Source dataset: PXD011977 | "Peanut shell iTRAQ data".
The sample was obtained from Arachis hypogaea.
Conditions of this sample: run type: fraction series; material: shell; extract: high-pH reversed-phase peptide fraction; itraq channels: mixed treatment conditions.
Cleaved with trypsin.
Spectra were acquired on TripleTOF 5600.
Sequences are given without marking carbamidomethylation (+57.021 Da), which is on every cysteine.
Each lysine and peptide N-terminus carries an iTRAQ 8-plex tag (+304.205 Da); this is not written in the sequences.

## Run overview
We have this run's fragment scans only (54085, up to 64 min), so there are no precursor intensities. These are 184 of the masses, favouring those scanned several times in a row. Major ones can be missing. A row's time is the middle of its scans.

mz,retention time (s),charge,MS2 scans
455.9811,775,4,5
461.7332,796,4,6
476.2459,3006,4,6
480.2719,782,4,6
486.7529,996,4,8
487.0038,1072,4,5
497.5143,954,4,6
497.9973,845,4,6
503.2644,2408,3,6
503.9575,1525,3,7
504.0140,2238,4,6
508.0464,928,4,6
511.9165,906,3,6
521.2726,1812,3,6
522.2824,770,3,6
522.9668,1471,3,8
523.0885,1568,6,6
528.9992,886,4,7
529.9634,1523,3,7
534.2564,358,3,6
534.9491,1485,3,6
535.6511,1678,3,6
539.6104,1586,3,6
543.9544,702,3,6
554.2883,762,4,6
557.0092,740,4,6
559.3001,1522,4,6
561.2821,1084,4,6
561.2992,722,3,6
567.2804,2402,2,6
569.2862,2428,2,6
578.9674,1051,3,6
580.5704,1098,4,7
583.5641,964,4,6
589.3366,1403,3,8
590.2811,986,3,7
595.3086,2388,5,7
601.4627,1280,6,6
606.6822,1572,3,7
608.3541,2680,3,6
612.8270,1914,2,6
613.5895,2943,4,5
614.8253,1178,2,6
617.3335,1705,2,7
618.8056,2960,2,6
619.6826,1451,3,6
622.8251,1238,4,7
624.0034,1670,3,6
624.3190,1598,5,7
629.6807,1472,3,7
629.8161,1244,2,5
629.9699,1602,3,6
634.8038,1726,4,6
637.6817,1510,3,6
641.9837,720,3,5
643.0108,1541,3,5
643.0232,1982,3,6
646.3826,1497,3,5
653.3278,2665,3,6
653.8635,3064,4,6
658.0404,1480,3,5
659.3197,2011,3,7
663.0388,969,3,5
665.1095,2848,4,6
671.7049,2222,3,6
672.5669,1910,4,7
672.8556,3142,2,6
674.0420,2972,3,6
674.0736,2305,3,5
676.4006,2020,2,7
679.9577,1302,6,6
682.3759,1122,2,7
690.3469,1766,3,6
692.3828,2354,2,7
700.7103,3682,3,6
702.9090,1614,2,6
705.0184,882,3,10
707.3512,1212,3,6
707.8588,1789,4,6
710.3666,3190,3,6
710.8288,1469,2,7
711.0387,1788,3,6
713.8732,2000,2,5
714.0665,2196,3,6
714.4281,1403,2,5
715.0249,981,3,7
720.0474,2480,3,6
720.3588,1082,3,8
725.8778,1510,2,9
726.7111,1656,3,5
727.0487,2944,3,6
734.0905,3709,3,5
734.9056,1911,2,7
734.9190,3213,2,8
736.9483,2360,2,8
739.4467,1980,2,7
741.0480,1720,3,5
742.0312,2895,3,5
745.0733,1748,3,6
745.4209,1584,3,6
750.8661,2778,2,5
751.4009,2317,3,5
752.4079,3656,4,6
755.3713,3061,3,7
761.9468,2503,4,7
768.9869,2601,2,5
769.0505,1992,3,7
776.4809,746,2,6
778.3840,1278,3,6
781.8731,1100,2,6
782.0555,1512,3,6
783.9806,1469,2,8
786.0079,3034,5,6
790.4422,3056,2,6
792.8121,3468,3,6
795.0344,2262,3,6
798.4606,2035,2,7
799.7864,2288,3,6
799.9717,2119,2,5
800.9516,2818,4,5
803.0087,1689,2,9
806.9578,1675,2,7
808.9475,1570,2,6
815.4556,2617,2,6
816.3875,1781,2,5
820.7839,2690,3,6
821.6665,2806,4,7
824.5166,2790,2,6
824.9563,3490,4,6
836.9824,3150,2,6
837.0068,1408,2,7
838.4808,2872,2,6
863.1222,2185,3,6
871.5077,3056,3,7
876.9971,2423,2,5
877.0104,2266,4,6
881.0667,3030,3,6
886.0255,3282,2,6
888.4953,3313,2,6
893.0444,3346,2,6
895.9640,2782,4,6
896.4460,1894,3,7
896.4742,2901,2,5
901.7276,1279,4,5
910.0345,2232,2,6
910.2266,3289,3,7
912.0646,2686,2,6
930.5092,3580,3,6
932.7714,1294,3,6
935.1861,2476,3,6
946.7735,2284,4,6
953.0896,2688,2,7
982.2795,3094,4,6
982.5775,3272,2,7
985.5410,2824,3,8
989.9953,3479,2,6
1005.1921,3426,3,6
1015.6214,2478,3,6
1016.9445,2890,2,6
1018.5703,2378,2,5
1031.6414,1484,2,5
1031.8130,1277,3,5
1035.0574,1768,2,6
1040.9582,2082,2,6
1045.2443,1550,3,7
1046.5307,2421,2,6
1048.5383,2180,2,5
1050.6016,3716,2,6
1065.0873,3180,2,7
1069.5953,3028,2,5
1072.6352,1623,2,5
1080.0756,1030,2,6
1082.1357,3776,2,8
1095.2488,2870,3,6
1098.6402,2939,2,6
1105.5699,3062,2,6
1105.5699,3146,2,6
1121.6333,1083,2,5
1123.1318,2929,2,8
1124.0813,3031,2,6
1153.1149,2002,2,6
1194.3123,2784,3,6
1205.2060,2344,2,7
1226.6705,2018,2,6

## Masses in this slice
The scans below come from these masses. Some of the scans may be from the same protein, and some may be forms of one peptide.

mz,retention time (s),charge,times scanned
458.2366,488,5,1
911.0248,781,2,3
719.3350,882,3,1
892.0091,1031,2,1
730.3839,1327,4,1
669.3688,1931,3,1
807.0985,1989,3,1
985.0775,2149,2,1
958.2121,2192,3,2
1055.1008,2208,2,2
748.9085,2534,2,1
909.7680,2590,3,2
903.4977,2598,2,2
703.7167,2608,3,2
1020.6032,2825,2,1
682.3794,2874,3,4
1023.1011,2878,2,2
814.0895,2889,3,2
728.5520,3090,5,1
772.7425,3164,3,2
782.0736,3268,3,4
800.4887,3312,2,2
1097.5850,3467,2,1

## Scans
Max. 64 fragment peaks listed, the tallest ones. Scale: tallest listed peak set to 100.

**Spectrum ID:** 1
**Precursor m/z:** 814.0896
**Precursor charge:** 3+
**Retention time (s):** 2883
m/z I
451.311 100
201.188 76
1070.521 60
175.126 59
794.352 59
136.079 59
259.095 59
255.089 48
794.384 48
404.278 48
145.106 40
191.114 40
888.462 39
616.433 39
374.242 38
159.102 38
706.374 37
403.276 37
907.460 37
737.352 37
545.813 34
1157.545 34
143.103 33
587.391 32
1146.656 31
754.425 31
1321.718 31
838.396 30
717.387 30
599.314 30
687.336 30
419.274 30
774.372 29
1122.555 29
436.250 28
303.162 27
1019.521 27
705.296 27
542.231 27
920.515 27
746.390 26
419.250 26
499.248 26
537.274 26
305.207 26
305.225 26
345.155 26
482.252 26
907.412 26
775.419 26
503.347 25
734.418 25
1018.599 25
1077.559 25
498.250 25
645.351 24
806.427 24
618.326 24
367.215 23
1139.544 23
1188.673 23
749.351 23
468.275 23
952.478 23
Matches:
* VVIGMDVAASEFYTSDK (probable, 90%)
Protein: phosphopyruvate hydratase (Ahy_B06g082926, A0A444YP26)
Peak annotations: 404.278 = b1, 451.311 = y1, 503.347 = b2, 616.433 = b3, 754.425 = y4, 1018.599 = b7

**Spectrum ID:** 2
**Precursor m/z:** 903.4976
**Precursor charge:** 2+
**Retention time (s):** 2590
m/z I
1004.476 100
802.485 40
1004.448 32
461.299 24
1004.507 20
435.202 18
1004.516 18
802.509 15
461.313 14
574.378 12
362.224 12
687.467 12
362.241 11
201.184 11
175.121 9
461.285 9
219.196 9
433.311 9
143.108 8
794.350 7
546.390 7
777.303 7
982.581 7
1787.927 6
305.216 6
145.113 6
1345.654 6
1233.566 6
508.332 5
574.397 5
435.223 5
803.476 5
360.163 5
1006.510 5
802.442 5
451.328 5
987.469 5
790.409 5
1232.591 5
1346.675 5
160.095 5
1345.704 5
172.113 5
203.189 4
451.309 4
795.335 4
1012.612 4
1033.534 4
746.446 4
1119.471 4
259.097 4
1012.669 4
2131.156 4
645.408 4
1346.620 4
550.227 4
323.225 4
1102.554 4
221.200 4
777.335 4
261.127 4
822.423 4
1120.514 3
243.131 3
Matches:
* GVILDPLPFDMER (secure, 99%)
Protein: Long-chain-fatty-acid--CoA ligase (Ahy_A09g045230, A0A445BLX1)
Peak annotations: 175.121 = y1, 362.241 = b1, 433.311 = a2, 435.202 = y3, 461.299 = b2, 546.390 = a3, 550.227 = y4, 574.378 = b3, 687.467 = b4, 777.335 = y6-NH3, 794.350 = y6, 802.509 = b5, 987.469 = y8-NH3, 1004.476 = y8, 1232.591 = y10, 1345.704 = y11

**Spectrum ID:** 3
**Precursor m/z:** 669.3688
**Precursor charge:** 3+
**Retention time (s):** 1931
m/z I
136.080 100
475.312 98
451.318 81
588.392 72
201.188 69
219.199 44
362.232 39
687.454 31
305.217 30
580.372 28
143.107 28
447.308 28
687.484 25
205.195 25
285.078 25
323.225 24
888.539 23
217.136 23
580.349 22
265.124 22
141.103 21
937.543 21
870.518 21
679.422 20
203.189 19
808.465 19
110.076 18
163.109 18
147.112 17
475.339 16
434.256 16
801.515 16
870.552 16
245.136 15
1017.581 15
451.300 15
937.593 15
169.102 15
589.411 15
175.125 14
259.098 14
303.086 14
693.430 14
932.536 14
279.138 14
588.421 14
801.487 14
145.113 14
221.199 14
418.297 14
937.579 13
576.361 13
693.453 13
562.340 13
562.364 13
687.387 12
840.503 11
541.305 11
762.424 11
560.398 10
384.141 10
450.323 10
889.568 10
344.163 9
Matches:
* GIIVNSFYEVEK (secure, 99%)
Protein: Glycosyltransferase (Ahy_A07g032883, A0A445C7P6)
Peak annotations: 362.232 = b1, 451.318 = y1, 475.312 = b2, 560.398 = a3, 562.340 = y2-H2O, 580.372 = y2, 588.392 = b3, 679.422 = y3, 687.484 = b4, 801.515 = b5, 808.465 = y4, 870.552 = b6-H2O, 888.539 = b6, 1017.581 = b7-H2O

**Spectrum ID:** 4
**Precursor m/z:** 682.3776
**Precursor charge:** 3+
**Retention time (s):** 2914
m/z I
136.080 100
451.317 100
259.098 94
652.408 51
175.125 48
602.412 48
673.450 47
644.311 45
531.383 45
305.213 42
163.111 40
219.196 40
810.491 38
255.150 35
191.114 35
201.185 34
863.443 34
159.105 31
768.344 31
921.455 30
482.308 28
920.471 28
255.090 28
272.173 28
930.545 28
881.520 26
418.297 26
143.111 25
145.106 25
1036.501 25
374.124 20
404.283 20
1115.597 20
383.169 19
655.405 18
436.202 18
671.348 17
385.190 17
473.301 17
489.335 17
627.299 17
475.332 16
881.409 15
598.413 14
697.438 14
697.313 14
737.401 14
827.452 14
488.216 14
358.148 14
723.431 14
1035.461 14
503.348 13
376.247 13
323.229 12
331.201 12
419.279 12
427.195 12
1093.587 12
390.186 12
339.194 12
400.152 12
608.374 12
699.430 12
Matches:
* LLAAQEYAASAGLPIPR (secure, 99%)
Protein: 1-acylglycerol-3-phosphate O-acyltransferase (Ahy_B06g080205, A0A444YHI0)
Peak annotations: 255.150 = y2-NH3, 272.173 = y2, 305.213 = whole tag, 418.297 = b1, 482.308 = y4, 531.383 = b2, 602.412 = b3, 652.408 = y6, 673.450 = b4, 810.491 = y8, 881.520 = y9, 930.545 = b6

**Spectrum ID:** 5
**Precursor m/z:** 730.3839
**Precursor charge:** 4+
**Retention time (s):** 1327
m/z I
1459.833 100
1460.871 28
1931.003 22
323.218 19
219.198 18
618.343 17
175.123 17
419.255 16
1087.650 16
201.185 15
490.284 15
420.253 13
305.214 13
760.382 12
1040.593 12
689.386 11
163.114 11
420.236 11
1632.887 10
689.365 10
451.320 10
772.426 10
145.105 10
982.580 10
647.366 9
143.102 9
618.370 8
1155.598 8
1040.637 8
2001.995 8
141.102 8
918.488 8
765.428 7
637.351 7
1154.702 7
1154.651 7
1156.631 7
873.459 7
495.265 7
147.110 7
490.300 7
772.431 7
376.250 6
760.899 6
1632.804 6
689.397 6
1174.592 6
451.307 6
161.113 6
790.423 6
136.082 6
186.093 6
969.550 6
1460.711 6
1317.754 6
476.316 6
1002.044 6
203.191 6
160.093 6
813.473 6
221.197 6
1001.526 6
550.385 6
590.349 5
Matches:
* DQVQIVADLATRCM(ox)LFGGDGK (outside chance, 35%)
* other (favoured, 65%)
Protein: Protein kinase domain-containing protein (Ahy_B02g057723, A0A445ACP0), if the peptide is right
Peak annotations: 305.214 = whole tag, 420.236 = b1, 451.320 = y1, 490.284 = y7-H2O++, 647.366 = b3, 873.459 = y13++, 969.550 = b6-H2O, 1040.593 = b7-H2O, 1156.631 = b8-NH3, 1460.711 = y10, 1632.804 = y12

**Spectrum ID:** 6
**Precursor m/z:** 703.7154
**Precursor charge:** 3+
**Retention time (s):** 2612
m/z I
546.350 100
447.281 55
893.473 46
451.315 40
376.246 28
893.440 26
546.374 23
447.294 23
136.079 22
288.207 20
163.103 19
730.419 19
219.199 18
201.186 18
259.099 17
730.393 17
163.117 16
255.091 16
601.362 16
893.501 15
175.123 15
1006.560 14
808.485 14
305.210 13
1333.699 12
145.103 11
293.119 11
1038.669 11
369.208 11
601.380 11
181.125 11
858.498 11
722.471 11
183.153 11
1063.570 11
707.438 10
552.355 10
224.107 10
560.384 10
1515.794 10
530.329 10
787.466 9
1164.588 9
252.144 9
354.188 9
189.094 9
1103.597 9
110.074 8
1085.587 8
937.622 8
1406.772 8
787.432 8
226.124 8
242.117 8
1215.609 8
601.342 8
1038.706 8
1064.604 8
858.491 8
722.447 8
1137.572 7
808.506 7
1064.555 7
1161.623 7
Matches:
* AAVPSGASTGIYEALELR (secure, 99%)
Protein: phosphopyruvate hydratase (Ahy_B06g082926, A0A444YP26)
Peak annotations: 288.207 = y2, 305.210 = whole tag, 376.246 = b1, 447.281 = b2, 530.329 = y4, 546.350 = b3, 601.362 = y5, 730.419 = y6, 787.466 = b6, 858.498 = b7, 893.473 = y7, 1006.560 = y8, 1063.570 = y9, 1085.587 = b10-H2O, 1103.597 = b10

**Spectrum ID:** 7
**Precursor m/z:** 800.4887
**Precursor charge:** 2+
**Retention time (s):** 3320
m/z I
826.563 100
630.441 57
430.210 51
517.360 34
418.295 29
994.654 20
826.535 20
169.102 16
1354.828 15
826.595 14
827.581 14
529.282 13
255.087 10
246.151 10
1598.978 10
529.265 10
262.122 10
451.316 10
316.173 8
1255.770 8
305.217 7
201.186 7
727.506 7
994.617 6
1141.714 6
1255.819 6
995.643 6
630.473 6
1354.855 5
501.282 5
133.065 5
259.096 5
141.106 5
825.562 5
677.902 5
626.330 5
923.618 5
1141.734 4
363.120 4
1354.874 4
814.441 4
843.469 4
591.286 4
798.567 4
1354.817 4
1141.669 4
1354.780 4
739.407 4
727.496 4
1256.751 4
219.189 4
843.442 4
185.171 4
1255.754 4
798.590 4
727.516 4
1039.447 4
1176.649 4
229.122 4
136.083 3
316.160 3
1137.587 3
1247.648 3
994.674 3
Matches:
* LVLPVPAFNVIN (secure, 99%)
Protein: phosphopyruvate hydratase (Ahy_B06g082926, A0A444YP26)
Peak annotations: 229.122 = y2-NH3, 418.295 = b1, 517.360 = b2, 626.330 = internal PVPAFN, 630.441 = b3, 727.506 = b4, 798.567 = a5, 826.563 = b5, 923.618 = b6, 994.654 = b7, 1141.734 = b8, 1255.770 = b9, 1354.828 = b10

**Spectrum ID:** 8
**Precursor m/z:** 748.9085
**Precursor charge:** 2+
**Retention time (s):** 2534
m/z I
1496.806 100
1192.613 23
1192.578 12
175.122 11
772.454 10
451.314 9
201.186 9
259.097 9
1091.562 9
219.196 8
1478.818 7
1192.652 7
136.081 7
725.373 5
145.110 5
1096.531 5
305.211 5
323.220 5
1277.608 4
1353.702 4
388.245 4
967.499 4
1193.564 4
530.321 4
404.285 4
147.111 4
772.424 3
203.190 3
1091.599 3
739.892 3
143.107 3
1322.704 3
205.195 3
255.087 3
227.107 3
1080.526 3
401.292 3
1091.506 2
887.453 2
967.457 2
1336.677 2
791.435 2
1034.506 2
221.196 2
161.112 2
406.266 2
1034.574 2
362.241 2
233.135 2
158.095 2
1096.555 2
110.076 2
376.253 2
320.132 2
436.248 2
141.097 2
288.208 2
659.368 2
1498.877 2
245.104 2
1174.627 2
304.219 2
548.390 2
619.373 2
Matches:
* TGFDLEEILR (secure, 99%)
Protein: Armadillo-like repeats domain-containing protein (Ahy_A08g040696, A0A445BZZ7)
Peak annotations: 158.095 = y1-NH3, 175.122 = y1, 288.208 = y2, 305.211 = whole tag, 401.292 = y3, 406.266 = b1, 530.321 = y4, 659.368 = y5, 725.373 = b4, 772.454 = y6, 967.499 = b6, 1091.562 = y9, 1096.555 = b7, 1322.704 = b9

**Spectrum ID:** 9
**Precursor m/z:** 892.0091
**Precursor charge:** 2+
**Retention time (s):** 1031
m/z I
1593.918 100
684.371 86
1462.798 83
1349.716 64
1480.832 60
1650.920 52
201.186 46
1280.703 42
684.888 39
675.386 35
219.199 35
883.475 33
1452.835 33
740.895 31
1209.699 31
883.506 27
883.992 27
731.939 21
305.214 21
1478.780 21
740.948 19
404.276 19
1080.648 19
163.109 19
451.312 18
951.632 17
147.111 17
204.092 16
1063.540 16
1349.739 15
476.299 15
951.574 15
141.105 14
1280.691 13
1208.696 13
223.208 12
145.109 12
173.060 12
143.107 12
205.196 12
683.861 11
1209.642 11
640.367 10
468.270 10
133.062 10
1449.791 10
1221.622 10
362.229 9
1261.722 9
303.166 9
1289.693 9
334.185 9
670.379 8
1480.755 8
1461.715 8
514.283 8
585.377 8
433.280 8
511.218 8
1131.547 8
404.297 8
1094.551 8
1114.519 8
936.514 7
Matches:
* VKDEEASLIGN (secure, 98%)
Protein: Molybdate transporter (Ahy_B09g094754, A0A444XCQ8)
Peak annotations: 133.062 = y1, 303.166 = y3, 404.276 = b1, 675.386 = b7-H2O++, 684.371 = b7++, 883.506 = parent-NH3++, 1080.648 = b4, 1209.699 = b5, 1280.703 = b6, 1349.739 = b7-H2O, 1452.835 = a8, 1480.832 = b8, 1593.918 = b9, 1650.920 = b10

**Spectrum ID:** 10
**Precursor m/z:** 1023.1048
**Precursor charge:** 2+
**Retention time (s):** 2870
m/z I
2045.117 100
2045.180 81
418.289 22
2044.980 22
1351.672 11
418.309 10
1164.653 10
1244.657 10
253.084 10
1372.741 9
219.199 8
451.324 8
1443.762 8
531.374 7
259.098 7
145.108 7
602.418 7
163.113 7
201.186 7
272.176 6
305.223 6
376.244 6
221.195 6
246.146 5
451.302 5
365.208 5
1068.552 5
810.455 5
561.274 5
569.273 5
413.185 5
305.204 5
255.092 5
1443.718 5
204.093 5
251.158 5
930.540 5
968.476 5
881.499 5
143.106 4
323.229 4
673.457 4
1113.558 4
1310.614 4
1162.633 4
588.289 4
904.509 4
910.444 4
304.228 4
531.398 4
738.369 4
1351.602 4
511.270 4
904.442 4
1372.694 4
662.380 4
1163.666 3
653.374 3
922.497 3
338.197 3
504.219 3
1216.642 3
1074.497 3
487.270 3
The same neutral mass as scan 4, at another charge. Recurring here: scan 4's b1, b2, b3, b4, b6 and y2.
Matches:
* LLAAQEYAASAGLPIPR (secure, 99%)
Protein: 1-acylglycerol-3-phosphate O-acyltransferase (Ahy_B06g080205, A0A444YHI0)
Peak annotations: 272.176 = y2, 418.289 = b1, 531.374 = b2, 602.418 = b3, 673.457 = b4, 930.540 = b6, 1164.653 = b8, 1244.657 = y12, 1372.741 = y13, 1443.762 = y14

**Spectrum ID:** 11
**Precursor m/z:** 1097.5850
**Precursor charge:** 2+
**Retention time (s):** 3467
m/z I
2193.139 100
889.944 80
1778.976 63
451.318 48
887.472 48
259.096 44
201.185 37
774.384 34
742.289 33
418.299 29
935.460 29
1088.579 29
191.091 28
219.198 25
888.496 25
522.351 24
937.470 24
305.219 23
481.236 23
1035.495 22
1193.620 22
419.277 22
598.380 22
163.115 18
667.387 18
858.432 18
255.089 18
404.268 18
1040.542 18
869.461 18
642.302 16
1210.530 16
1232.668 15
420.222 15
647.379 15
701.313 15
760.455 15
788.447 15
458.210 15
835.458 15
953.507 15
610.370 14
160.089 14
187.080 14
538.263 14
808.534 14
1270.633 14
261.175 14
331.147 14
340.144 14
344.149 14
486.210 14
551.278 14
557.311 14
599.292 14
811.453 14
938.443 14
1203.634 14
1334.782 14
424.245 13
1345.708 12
Matches: unknown

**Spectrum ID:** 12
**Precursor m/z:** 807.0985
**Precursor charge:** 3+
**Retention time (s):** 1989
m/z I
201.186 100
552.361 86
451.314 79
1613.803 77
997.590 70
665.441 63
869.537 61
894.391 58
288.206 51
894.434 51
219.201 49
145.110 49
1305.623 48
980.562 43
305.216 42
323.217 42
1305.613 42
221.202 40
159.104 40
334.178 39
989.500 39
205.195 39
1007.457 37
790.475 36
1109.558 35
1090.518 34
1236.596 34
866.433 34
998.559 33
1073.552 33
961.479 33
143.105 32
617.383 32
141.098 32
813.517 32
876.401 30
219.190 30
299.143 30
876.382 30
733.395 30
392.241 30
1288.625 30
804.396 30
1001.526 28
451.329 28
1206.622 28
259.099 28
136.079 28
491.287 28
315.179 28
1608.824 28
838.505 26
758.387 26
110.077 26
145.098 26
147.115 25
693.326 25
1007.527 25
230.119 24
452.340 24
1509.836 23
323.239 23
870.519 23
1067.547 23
Matches:
* SDADNSITQSVQGFITK (secure, 99%)
Protein: SEC7 domain-containing protein (Ahy_B04g071711, A0A444ZLF4)
Peak annotations: 392.241 = b1, 451.314 = y1, 552.361 = y2, 665.441 = y3, 693.326 = b4, 869.537 = y5, 876.401 = b6-H2O, 894.391 = b6, 980.562 = y6-NH3, 997.590 = y6, 1090.518 = b8-H2O, 1236.596 = b9, 1305.623 = b10-H2O

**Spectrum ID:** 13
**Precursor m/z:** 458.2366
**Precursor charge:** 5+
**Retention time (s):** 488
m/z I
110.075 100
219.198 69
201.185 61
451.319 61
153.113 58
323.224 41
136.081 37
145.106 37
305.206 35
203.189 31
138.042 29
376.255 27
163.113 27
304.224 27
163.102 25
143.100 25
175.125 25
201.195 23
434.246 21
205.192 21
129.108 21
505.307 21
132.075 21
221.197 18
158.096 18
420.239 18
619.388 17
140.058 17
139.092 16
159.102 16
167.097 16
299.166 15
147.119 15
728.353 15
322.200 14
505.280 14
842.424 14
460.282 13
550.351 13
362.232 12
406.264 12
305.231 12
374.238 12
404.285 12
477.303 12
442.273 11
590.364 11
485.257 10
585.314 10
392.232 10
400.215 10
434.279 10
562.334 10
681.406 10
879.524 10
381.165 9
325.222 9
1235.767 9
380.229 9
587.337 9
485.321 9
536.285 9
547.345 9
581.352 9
Matches: not identified

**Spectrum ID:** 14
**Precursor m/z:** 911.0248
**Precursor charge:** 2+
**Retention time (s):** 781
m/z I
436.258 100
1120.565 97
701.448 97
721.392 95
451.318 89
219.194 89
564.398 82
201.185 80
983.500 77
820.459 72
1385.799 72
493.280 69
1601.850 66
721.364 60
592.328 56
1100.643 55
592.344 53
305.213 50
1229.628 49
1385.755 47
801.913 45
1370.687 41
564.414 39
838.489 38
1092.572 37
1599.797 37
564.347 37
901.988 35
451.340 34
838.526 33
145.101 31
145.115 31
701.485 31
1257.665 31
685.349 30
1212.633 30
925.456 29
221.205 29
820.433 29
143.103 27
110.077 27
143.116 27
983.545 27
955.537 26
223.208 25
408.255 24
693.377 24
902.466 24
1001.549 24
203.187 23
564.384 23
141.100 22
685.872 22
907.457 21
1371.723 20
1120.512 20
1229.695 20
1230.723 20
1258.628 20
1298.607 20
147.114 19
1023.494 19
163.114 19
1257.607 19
Matches:
* MGVEVYHHLK (secure, 99%)
Protein: phosphopyruvate hydratase (Ahy_B06g082926, A0A444YP26)
Peak annotations: 305.213 = whole tag, 408.255 = a1, 436.258 = b1, 451.318 = y1, 493.280 = b2, 564.347 = a3, 564.398 = y2, 592.344 = b3, 685.872 = b9++, 701.448 = y3, 721.392 = b4, 820.459 = b5, 838.526 = y4, 983.500 = b6, 1100.643 = y6, 1120.565 = b7, 1229.695 = y7, 1385.799 = y9

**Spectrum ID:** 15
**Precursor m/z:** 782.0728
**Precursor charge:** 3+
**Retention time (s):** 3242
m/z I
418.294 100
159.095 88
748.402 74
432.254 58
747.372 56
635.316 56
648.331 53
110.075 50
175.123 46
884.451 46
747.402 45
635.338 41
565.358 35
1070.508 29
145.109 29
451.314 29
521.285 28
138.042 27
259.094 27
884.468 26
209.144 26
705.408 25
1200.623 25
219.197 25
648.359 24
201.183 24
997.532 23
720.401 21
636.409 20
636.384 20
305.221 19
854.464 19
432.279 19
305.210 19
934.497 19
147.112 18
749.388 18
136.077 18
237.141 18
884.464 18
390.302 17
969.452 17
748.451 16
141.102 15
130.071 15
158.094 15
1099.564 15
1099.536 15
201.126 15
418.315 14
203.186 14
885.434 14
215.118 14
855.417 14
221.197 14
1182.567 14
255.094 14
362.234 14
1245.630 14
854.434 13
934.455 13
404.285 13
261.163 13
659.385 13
Matches:
* IFASFNDTFIHVTDLSGR (secure, 99%)
Protein: 40S ribosomal protein S14 (Ahy_B03g062102, A0A444ZT52)
Peak annotations: 158.094 = y1-NH3, 305.210 = whole tag, 390.302 = a1, 418.294 = b1, 432.254 = y4, 565.358 = b2, 636.409 = b3, 648.331 = y6, 747.402 = y7, 884.464 = y8, 997.532 = y9, 1099.564 = b7, 1200.623 = b8

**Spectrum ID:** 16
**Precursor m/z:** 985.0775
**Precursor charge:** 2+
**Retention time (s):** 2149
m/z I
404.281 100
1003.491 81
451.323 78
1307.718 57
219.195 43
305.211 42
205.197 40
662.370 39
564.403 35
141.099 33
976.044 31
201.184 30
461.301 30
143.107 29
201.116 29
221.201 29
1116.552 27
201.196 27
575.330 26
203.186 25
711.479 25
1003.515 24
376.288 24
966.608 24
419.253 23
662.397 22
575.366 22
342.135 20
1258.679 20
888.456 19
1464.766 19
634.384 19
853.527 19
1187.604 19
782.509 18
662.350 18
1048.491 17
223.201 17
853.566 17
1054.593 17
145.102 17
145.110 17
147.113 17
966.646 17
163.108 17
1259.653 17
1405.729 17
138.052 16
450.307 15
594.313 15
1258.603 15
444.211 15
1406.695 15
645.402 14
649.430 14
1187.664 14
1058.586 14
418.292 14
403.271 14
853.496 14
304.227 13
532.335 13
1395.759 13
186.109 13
Matches:
* VGNSPEDIAAFLK (secure, 99%)
Protein: SEC7 domain-containing protein (Ahy_B04g071711, A0A444ZLF4)
Peak annotations: 305.211 = whole tag, 376.288 = a1, 404.281 = b1, 451.323 = y1, 461.301 = b2, 532.335 = y7-H2O++, 564.403 = y2, 634.384 = a4, 662.370 = b4, 711.479 = y3, 782.509 = y4, 888.456 = b6, 966.646 = y6, 976.044 = parent-H2O++, 1003.491 = b7, 1187.604 = b9, 1258.679 = b10, 1405.729 = b11

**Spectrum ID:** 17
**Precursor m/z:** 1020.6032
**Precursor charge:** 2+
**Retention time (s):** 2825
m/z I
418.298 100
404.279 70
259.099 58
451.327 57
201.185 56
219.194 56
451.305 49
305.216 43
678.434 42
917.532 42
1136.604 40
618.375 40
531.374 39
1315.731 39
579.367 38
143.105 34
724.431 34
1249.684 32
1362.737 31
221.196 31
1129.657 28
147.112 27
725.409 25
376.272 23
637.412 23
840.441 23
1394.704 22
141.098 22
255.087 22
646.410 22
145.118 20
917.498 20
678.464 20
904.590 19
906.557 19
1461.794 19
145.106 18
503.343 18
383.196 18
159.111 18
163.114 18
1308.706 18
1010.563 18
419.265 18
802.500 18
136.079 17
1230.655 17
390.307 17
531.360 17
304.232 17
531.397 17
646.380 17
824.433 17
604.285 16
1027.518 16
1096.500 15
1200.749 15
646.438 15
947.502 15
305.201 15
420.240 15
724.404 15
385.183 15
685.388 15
Matches:
* ILFLDDDIIVQK (secure, 99%)
Protein: Hexosyltransferase (Ahy_A04g018503, A0A445DDV6)
Peak annotations: 390.307 = a1, 418.298 = b1, 451.327 = y1, 531.374 = b2, 579.367 = y2, 678.434 = y3, 904.590 = y5, 906.557 = b5, 1136.604 = b7, 1249.684 = b8

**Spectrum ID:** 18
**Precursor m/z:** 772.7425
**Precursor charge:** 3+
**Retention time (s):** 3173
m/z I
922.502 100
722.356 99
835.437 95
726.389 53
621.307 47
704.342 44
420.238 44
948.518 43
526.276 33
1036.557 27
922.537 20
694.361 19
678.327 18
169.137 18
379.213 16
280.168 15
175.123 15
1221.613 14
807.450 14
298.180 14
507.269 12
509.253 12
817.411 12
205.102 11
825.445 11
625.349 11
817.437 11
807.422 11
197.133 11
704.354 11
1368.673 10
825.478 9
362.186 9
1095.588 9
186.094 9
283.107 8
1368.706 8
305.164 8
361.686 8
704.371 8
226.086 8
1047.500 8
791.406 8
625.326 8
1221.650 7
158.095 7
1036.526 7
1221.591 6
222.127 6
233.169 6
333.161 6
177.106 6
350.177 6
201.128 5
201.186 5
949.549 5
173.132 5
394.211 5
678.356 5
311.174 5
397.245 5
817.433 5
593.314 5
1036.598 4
Matches:
* DSNTLLFGQNPVTVFGFR (secure, 99%)
Protein: Glyceraldehyde-3-phosphate dehydrogenase (Ahy_A10g050542, A0A445B9L1)
Peak annotations: 158.095 = y1-NH3, 305.164 = y2-NH3, 362.186 = y3-NH3, 379.213 = y3, 397.245 = internal PVTV, 420.238 = b1, 507.269 = b2, 509.253 = y4-NH3, 526.276 = y4, 593.314 = a3, 621.307 = b3, 625.349 = y5, 694.361 = a4, 704.354 = b4-H2O, 722.356 = b4, 726.389 = y6, 807.450 = y7-H2O, 817.437 = b5-H2O, 825.478 = y7, 835.437 = b5, 922.502 = y8, 948.518 = b6, 1036.557 = y9, 1095.588 = b7, 1221.650 = y11, 1368.706 = y12

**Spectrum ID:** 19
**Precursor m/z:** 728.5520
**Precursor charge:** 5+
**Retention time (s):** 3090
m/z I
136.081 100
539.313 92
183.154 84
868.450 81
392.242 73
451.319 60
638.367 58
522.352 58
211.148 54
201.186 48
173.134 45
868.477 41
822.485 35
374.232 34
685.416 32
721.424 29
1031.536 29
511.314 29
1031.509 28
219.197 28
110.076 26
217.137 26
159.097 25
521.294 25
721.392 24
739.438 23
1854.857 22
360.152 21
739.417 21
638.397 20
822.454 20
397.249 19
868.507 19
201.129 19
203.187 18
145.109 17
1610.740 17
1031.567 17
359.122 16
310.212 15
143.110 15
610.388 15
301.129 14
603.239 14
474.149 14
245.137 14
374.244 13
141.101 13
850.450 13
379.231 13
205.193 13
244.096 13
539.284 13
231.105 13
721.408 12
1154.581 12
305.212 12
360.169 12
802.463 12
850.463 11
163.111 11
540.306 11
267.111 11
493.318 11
Matches:
* SFVTEYPIVSIEDPFDQDDWEHYAK (probable, 90%)
Protein: phosphopyruvate hydratase (Ahy_B06g082926, A0A444YP26)
Peak annotations: 305.212 = whole tag, 310.212 = internal PIV, 359.122 = internal DQD, 360.152 = internal DPF, 392.242 = b1, 451.319 = y1, 474.149 = internal DQDD, 511.314 = a2, 521.294 = b2-H2O, 522.352 = y2, 539.313 = b2, 603.239 = internal PFDQD, 610.388 = a3, 685.416 = y3, 721.424 = b4-H2O, 739.438 = b4, 822.485 = y4, 850.463 = b5-H2O, 868.477 = b5, 1031.536 = b6, 1610.740 = y10, 1854.857 = y12

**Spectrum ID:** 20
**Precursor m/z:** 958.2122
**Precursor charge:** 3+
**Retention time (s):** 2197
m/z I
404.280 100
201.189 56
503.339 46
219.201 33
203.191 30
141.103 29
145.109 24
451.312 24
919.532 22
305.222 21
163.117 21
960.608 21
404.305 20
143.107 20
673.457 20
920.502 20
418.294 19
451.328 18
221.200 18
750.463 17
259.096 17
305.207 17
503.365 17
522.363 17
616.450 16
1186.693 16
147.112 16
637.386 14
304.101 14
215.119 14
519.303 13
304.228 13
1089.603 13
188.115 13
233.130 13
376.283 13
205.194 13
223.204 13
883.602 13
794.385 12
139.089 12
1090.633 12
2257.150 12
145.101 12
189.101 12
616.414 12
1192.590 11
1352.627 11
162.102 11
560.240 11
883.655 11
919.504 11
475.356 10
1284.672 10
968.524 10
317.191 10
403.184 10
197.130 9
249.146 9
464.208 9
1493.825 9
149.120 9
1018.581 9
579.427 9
Compared with scan 1, the neutral mass is about 432.37 Da heavier. Recurring here: that scan's b1, b2, b7 and y1.
Matches:
* VVIGMDVAASEFYTSDKK (probable, 90%)
Protein: phosphopyruvate hydratase (Ahy_B06g082926, A0A444YP26)
Peak annotations: 376.283 = a1, 404.280 = b1, 451.312 = y1, 475.356 = a2, 503.339 = b2, 673.457 = b4, 883.602 = y2, 919.504 = y11-NH3++, 919.532 = b6, 968.524 = y12-H2O++, 1018.581 = b7, 1089.603 = b8, 2257.150 = y15

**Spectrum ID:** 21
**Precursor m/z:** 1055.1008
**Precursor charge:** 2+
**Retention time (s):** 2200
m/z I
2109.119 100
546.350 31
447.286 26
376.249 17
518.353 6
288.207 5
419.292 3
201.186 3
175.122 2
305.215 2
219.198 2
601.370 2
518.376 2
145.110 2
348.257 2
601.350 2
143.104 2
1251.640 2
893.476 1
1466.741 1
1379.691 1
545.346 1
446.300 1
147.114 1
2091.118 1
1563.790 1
Same neutral mass as scan 6, at another charge, but 7 min earlier. Recurring here: that scan's b1, b2, b3, y2, y5 and y7.
Matches:
* AAVPSGASTGIYEALELR (secure, 99%)
Protein: phosphopyruvate hydratase (Ahy_B06g082926, A0A444YP26)
Peak annotations: 175.122 = y1, 288.207 = y2, 348.257 = a1, 376.249 = b1, 419.292 = a2, 447.286 = b2, 518.353 = a3, 546.350 = b3, 601.370 = y5, 893.476 = y7, 1251.640 = y11, 1379.691 = y13, 1466.741 = y14, 1563.790 = y15

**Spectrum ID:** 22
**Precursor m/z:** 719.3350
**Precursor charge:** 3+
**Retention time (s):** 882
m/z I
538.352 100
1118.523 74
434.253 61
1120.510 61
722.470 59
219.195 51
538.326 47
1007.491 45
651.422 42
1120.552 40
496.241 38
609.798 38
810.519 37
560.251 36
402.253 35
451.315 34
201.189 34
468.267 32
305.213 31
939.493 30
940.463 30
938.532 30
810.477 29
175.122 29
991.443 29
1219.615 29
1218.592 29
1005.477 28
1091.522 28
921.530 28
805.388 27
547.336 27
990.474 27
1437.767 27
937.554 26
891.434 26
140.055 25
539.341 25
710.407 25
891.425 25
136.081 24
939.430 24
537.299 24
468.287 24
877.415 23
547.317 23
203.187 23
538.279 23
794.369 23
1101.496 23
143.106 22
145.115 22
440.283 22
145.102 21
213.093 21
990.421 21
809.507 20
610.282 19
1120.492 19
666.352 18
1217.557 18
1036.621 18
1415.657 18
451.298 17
Matches:
* EIYGGDPN(deam)GGPNYDAGVR (probable, 95%)
Protein: Sucrose transporter (Ahy_A07g036715, A0A445CGV4)
Peak annotations: 175.122 = y1, 305.213 = whole tag, 402.253 = y4, 434.253 = b1, 547.336 = b2, 710.407 = b3, 794.369 = y7, 891.434 = y8, 1005.477 = y10, 1120.510 = y11, 1217.557 = y12

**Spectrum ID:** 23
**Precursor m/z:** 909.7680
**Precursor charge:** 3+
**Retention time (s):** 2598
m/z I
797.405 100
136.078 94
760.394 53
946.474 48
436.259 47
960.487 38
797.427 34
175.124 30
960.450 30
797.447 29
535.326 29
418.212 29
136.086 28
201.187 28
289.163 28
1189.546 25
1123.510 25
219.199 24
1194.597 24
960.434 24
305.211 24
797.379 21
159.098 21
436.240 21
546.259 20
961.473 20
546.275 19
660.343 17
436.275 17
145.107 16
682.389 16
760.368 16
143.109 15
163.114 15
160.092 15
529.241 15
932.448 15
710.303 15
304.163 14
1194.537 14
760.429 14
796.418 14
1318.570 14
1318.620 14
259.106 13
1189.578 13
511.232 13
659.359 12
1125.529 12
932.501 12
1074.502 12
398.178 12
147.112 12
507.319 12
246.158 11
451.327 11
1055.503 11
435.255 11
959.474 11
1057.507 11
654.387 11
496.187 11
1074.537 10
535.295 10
Matches:
* MVFDYYASGAEDQWTLQENR (secure, 99%)
Protein: (S)-2-hydroxy-acid oxidase (Ahy_A07g036955, A0A445CHH2)
Peak annotations: 136.078 = Y immonium, 175.124 = y1, 289.163 = y2, 418.212 = y3, 436.259 = b1, 507.319 = a2, 529.241 = y4-NH3, 535.326 = b2, 546.259 = y4, 654.387 = a3, 659.359 = y5, 682.389 = b3, 760.394 = y6, 797.427 = b4, 946.474 = y7, 960.487 = b5, 1057.507 = y8-NH3, 1074.537 = y8, 1189.546 = y9, 1194.597 = b7, 1318.620 = y10

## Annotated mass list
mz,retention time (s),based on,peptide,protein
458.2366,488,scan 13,unassigned,-
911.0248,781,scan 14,MGVEVYHHLK,phosphopyruvate hydratase (A0A444YP26)
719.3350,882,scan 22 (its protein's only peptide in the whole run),EIYGGDPN(deam)GGPNYDAGVR,Sucrose transporter (A0A445CGV4) (rests on one peptide)
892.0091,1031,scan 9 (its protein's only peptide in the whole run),VKDEEASLIGN,Molybdate transporter (A0A444XCQ8) (rests on one peptide)
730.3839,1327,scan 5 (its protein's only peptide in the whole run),DQVQIVADLATRCM(ox)LFGGDGK (only a guess),"Protein kinase domain-containing protein (A0A445ACP0), if the peptide is right (rests on one peptide)"
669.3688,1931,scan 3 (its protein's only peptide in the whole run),GIIVNSFYEVEK,Glycosyltransferase (A0A445C7P6) (rests on one peptide)
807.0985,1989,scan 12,SDADNSITQSVQGFITK,SEC7 domain-containing protein (A0A444ZLF4)
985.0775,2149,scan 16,VGNSPEDIAAFLK,SEC7 domain-containing protein (A0A444ZLF4)
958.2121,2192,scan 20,VVIGMDVAASEFYTSDKK,phosphopyruvate hydratase (A0A444YP26)
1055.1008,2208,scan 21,AAVPSGASTGIYEALELR,phosphopyruvate hydratase (A0A444YP26)
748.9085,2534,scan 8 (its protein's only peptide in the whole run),TGFDLEEILR,Armadillo-like repeats domain-containing protein (A0A445BZZ7) (rests on one peptide)
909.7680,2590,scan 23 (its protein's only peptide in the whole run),MVFDYYASGAEDQWTLQENR,(S)-2-hydroxy-acid oxidase (A0A445CHH2) (rests on one peptide)
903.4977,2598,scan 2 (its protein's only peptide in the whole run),GVILDPLPFDMER,Long-chain-fatty-acid--CoA ligase (A0A445BLX1) (rests on one peptide)
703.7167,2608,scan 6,AAVPSGASTGIYEALELR,phosphopyruvate hydratase (A0A444YP26)
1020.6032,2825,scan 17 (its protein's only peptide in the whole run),ILFLDDDIIVQK,Hexosyltransferase (A0A445DDV6) (rests on one peptide)
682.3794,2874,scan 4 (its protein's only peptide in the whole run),LLAAQEYAASAGLPIPR,1-acylglycerol-3-phosphate O-acyltransferase (A0A444YHI0) (rests on one peptide)
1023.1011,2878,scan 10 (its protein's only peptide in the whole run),LLAAQEYAASAGLPIPR,1-acylglycerol-3-phosphate O-acyltransferase (A0A444YHI0) (rests on one peptide)
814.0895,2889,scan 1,VVIGMDVAASEFYTSDK,phosphopyruvate hydratase (A0A444YP26)
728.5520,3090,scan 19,SFVTEYPIVSIEDPFDQDDWEHYAK,phosphopyruvate hydratase (A0A444YP26)
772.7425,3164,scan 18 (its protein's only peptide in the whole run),DSNTLLFGQNPVTVFGFR,Glyceraldehyde-3-phosphate dehydrogenase (A0A445B9L1) (rests on one peptide)
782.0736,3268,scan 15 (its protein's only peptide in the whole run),IFASFNDTFIHVTDLSGR,40S ribosomal protein S14 (A0A444ZT52) (rests on one peptide)
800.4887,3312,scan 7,LVLPVPAFNVIN,phosphopyruvate hydratase (A0A444YP26)
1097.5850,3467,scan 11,unassigned,-

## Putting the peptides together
- Scans 1, 6, 7, 14, 19, 20 and 21: 6 peptides of phosphopyruvate hydratase (Ahy_B06g082926, A0A444YP26). These scans cover residues 35-52, 148-159, 189-198, 245-262 and 289-313 of its 444 residues.
- Scans 12 and 16: 2 peptides of SEC7 domain-containing protein (Ahy_B04g071711, A0A444ZLF4). These scans cover residues 244-260 and 654-666 of its 1793 residues.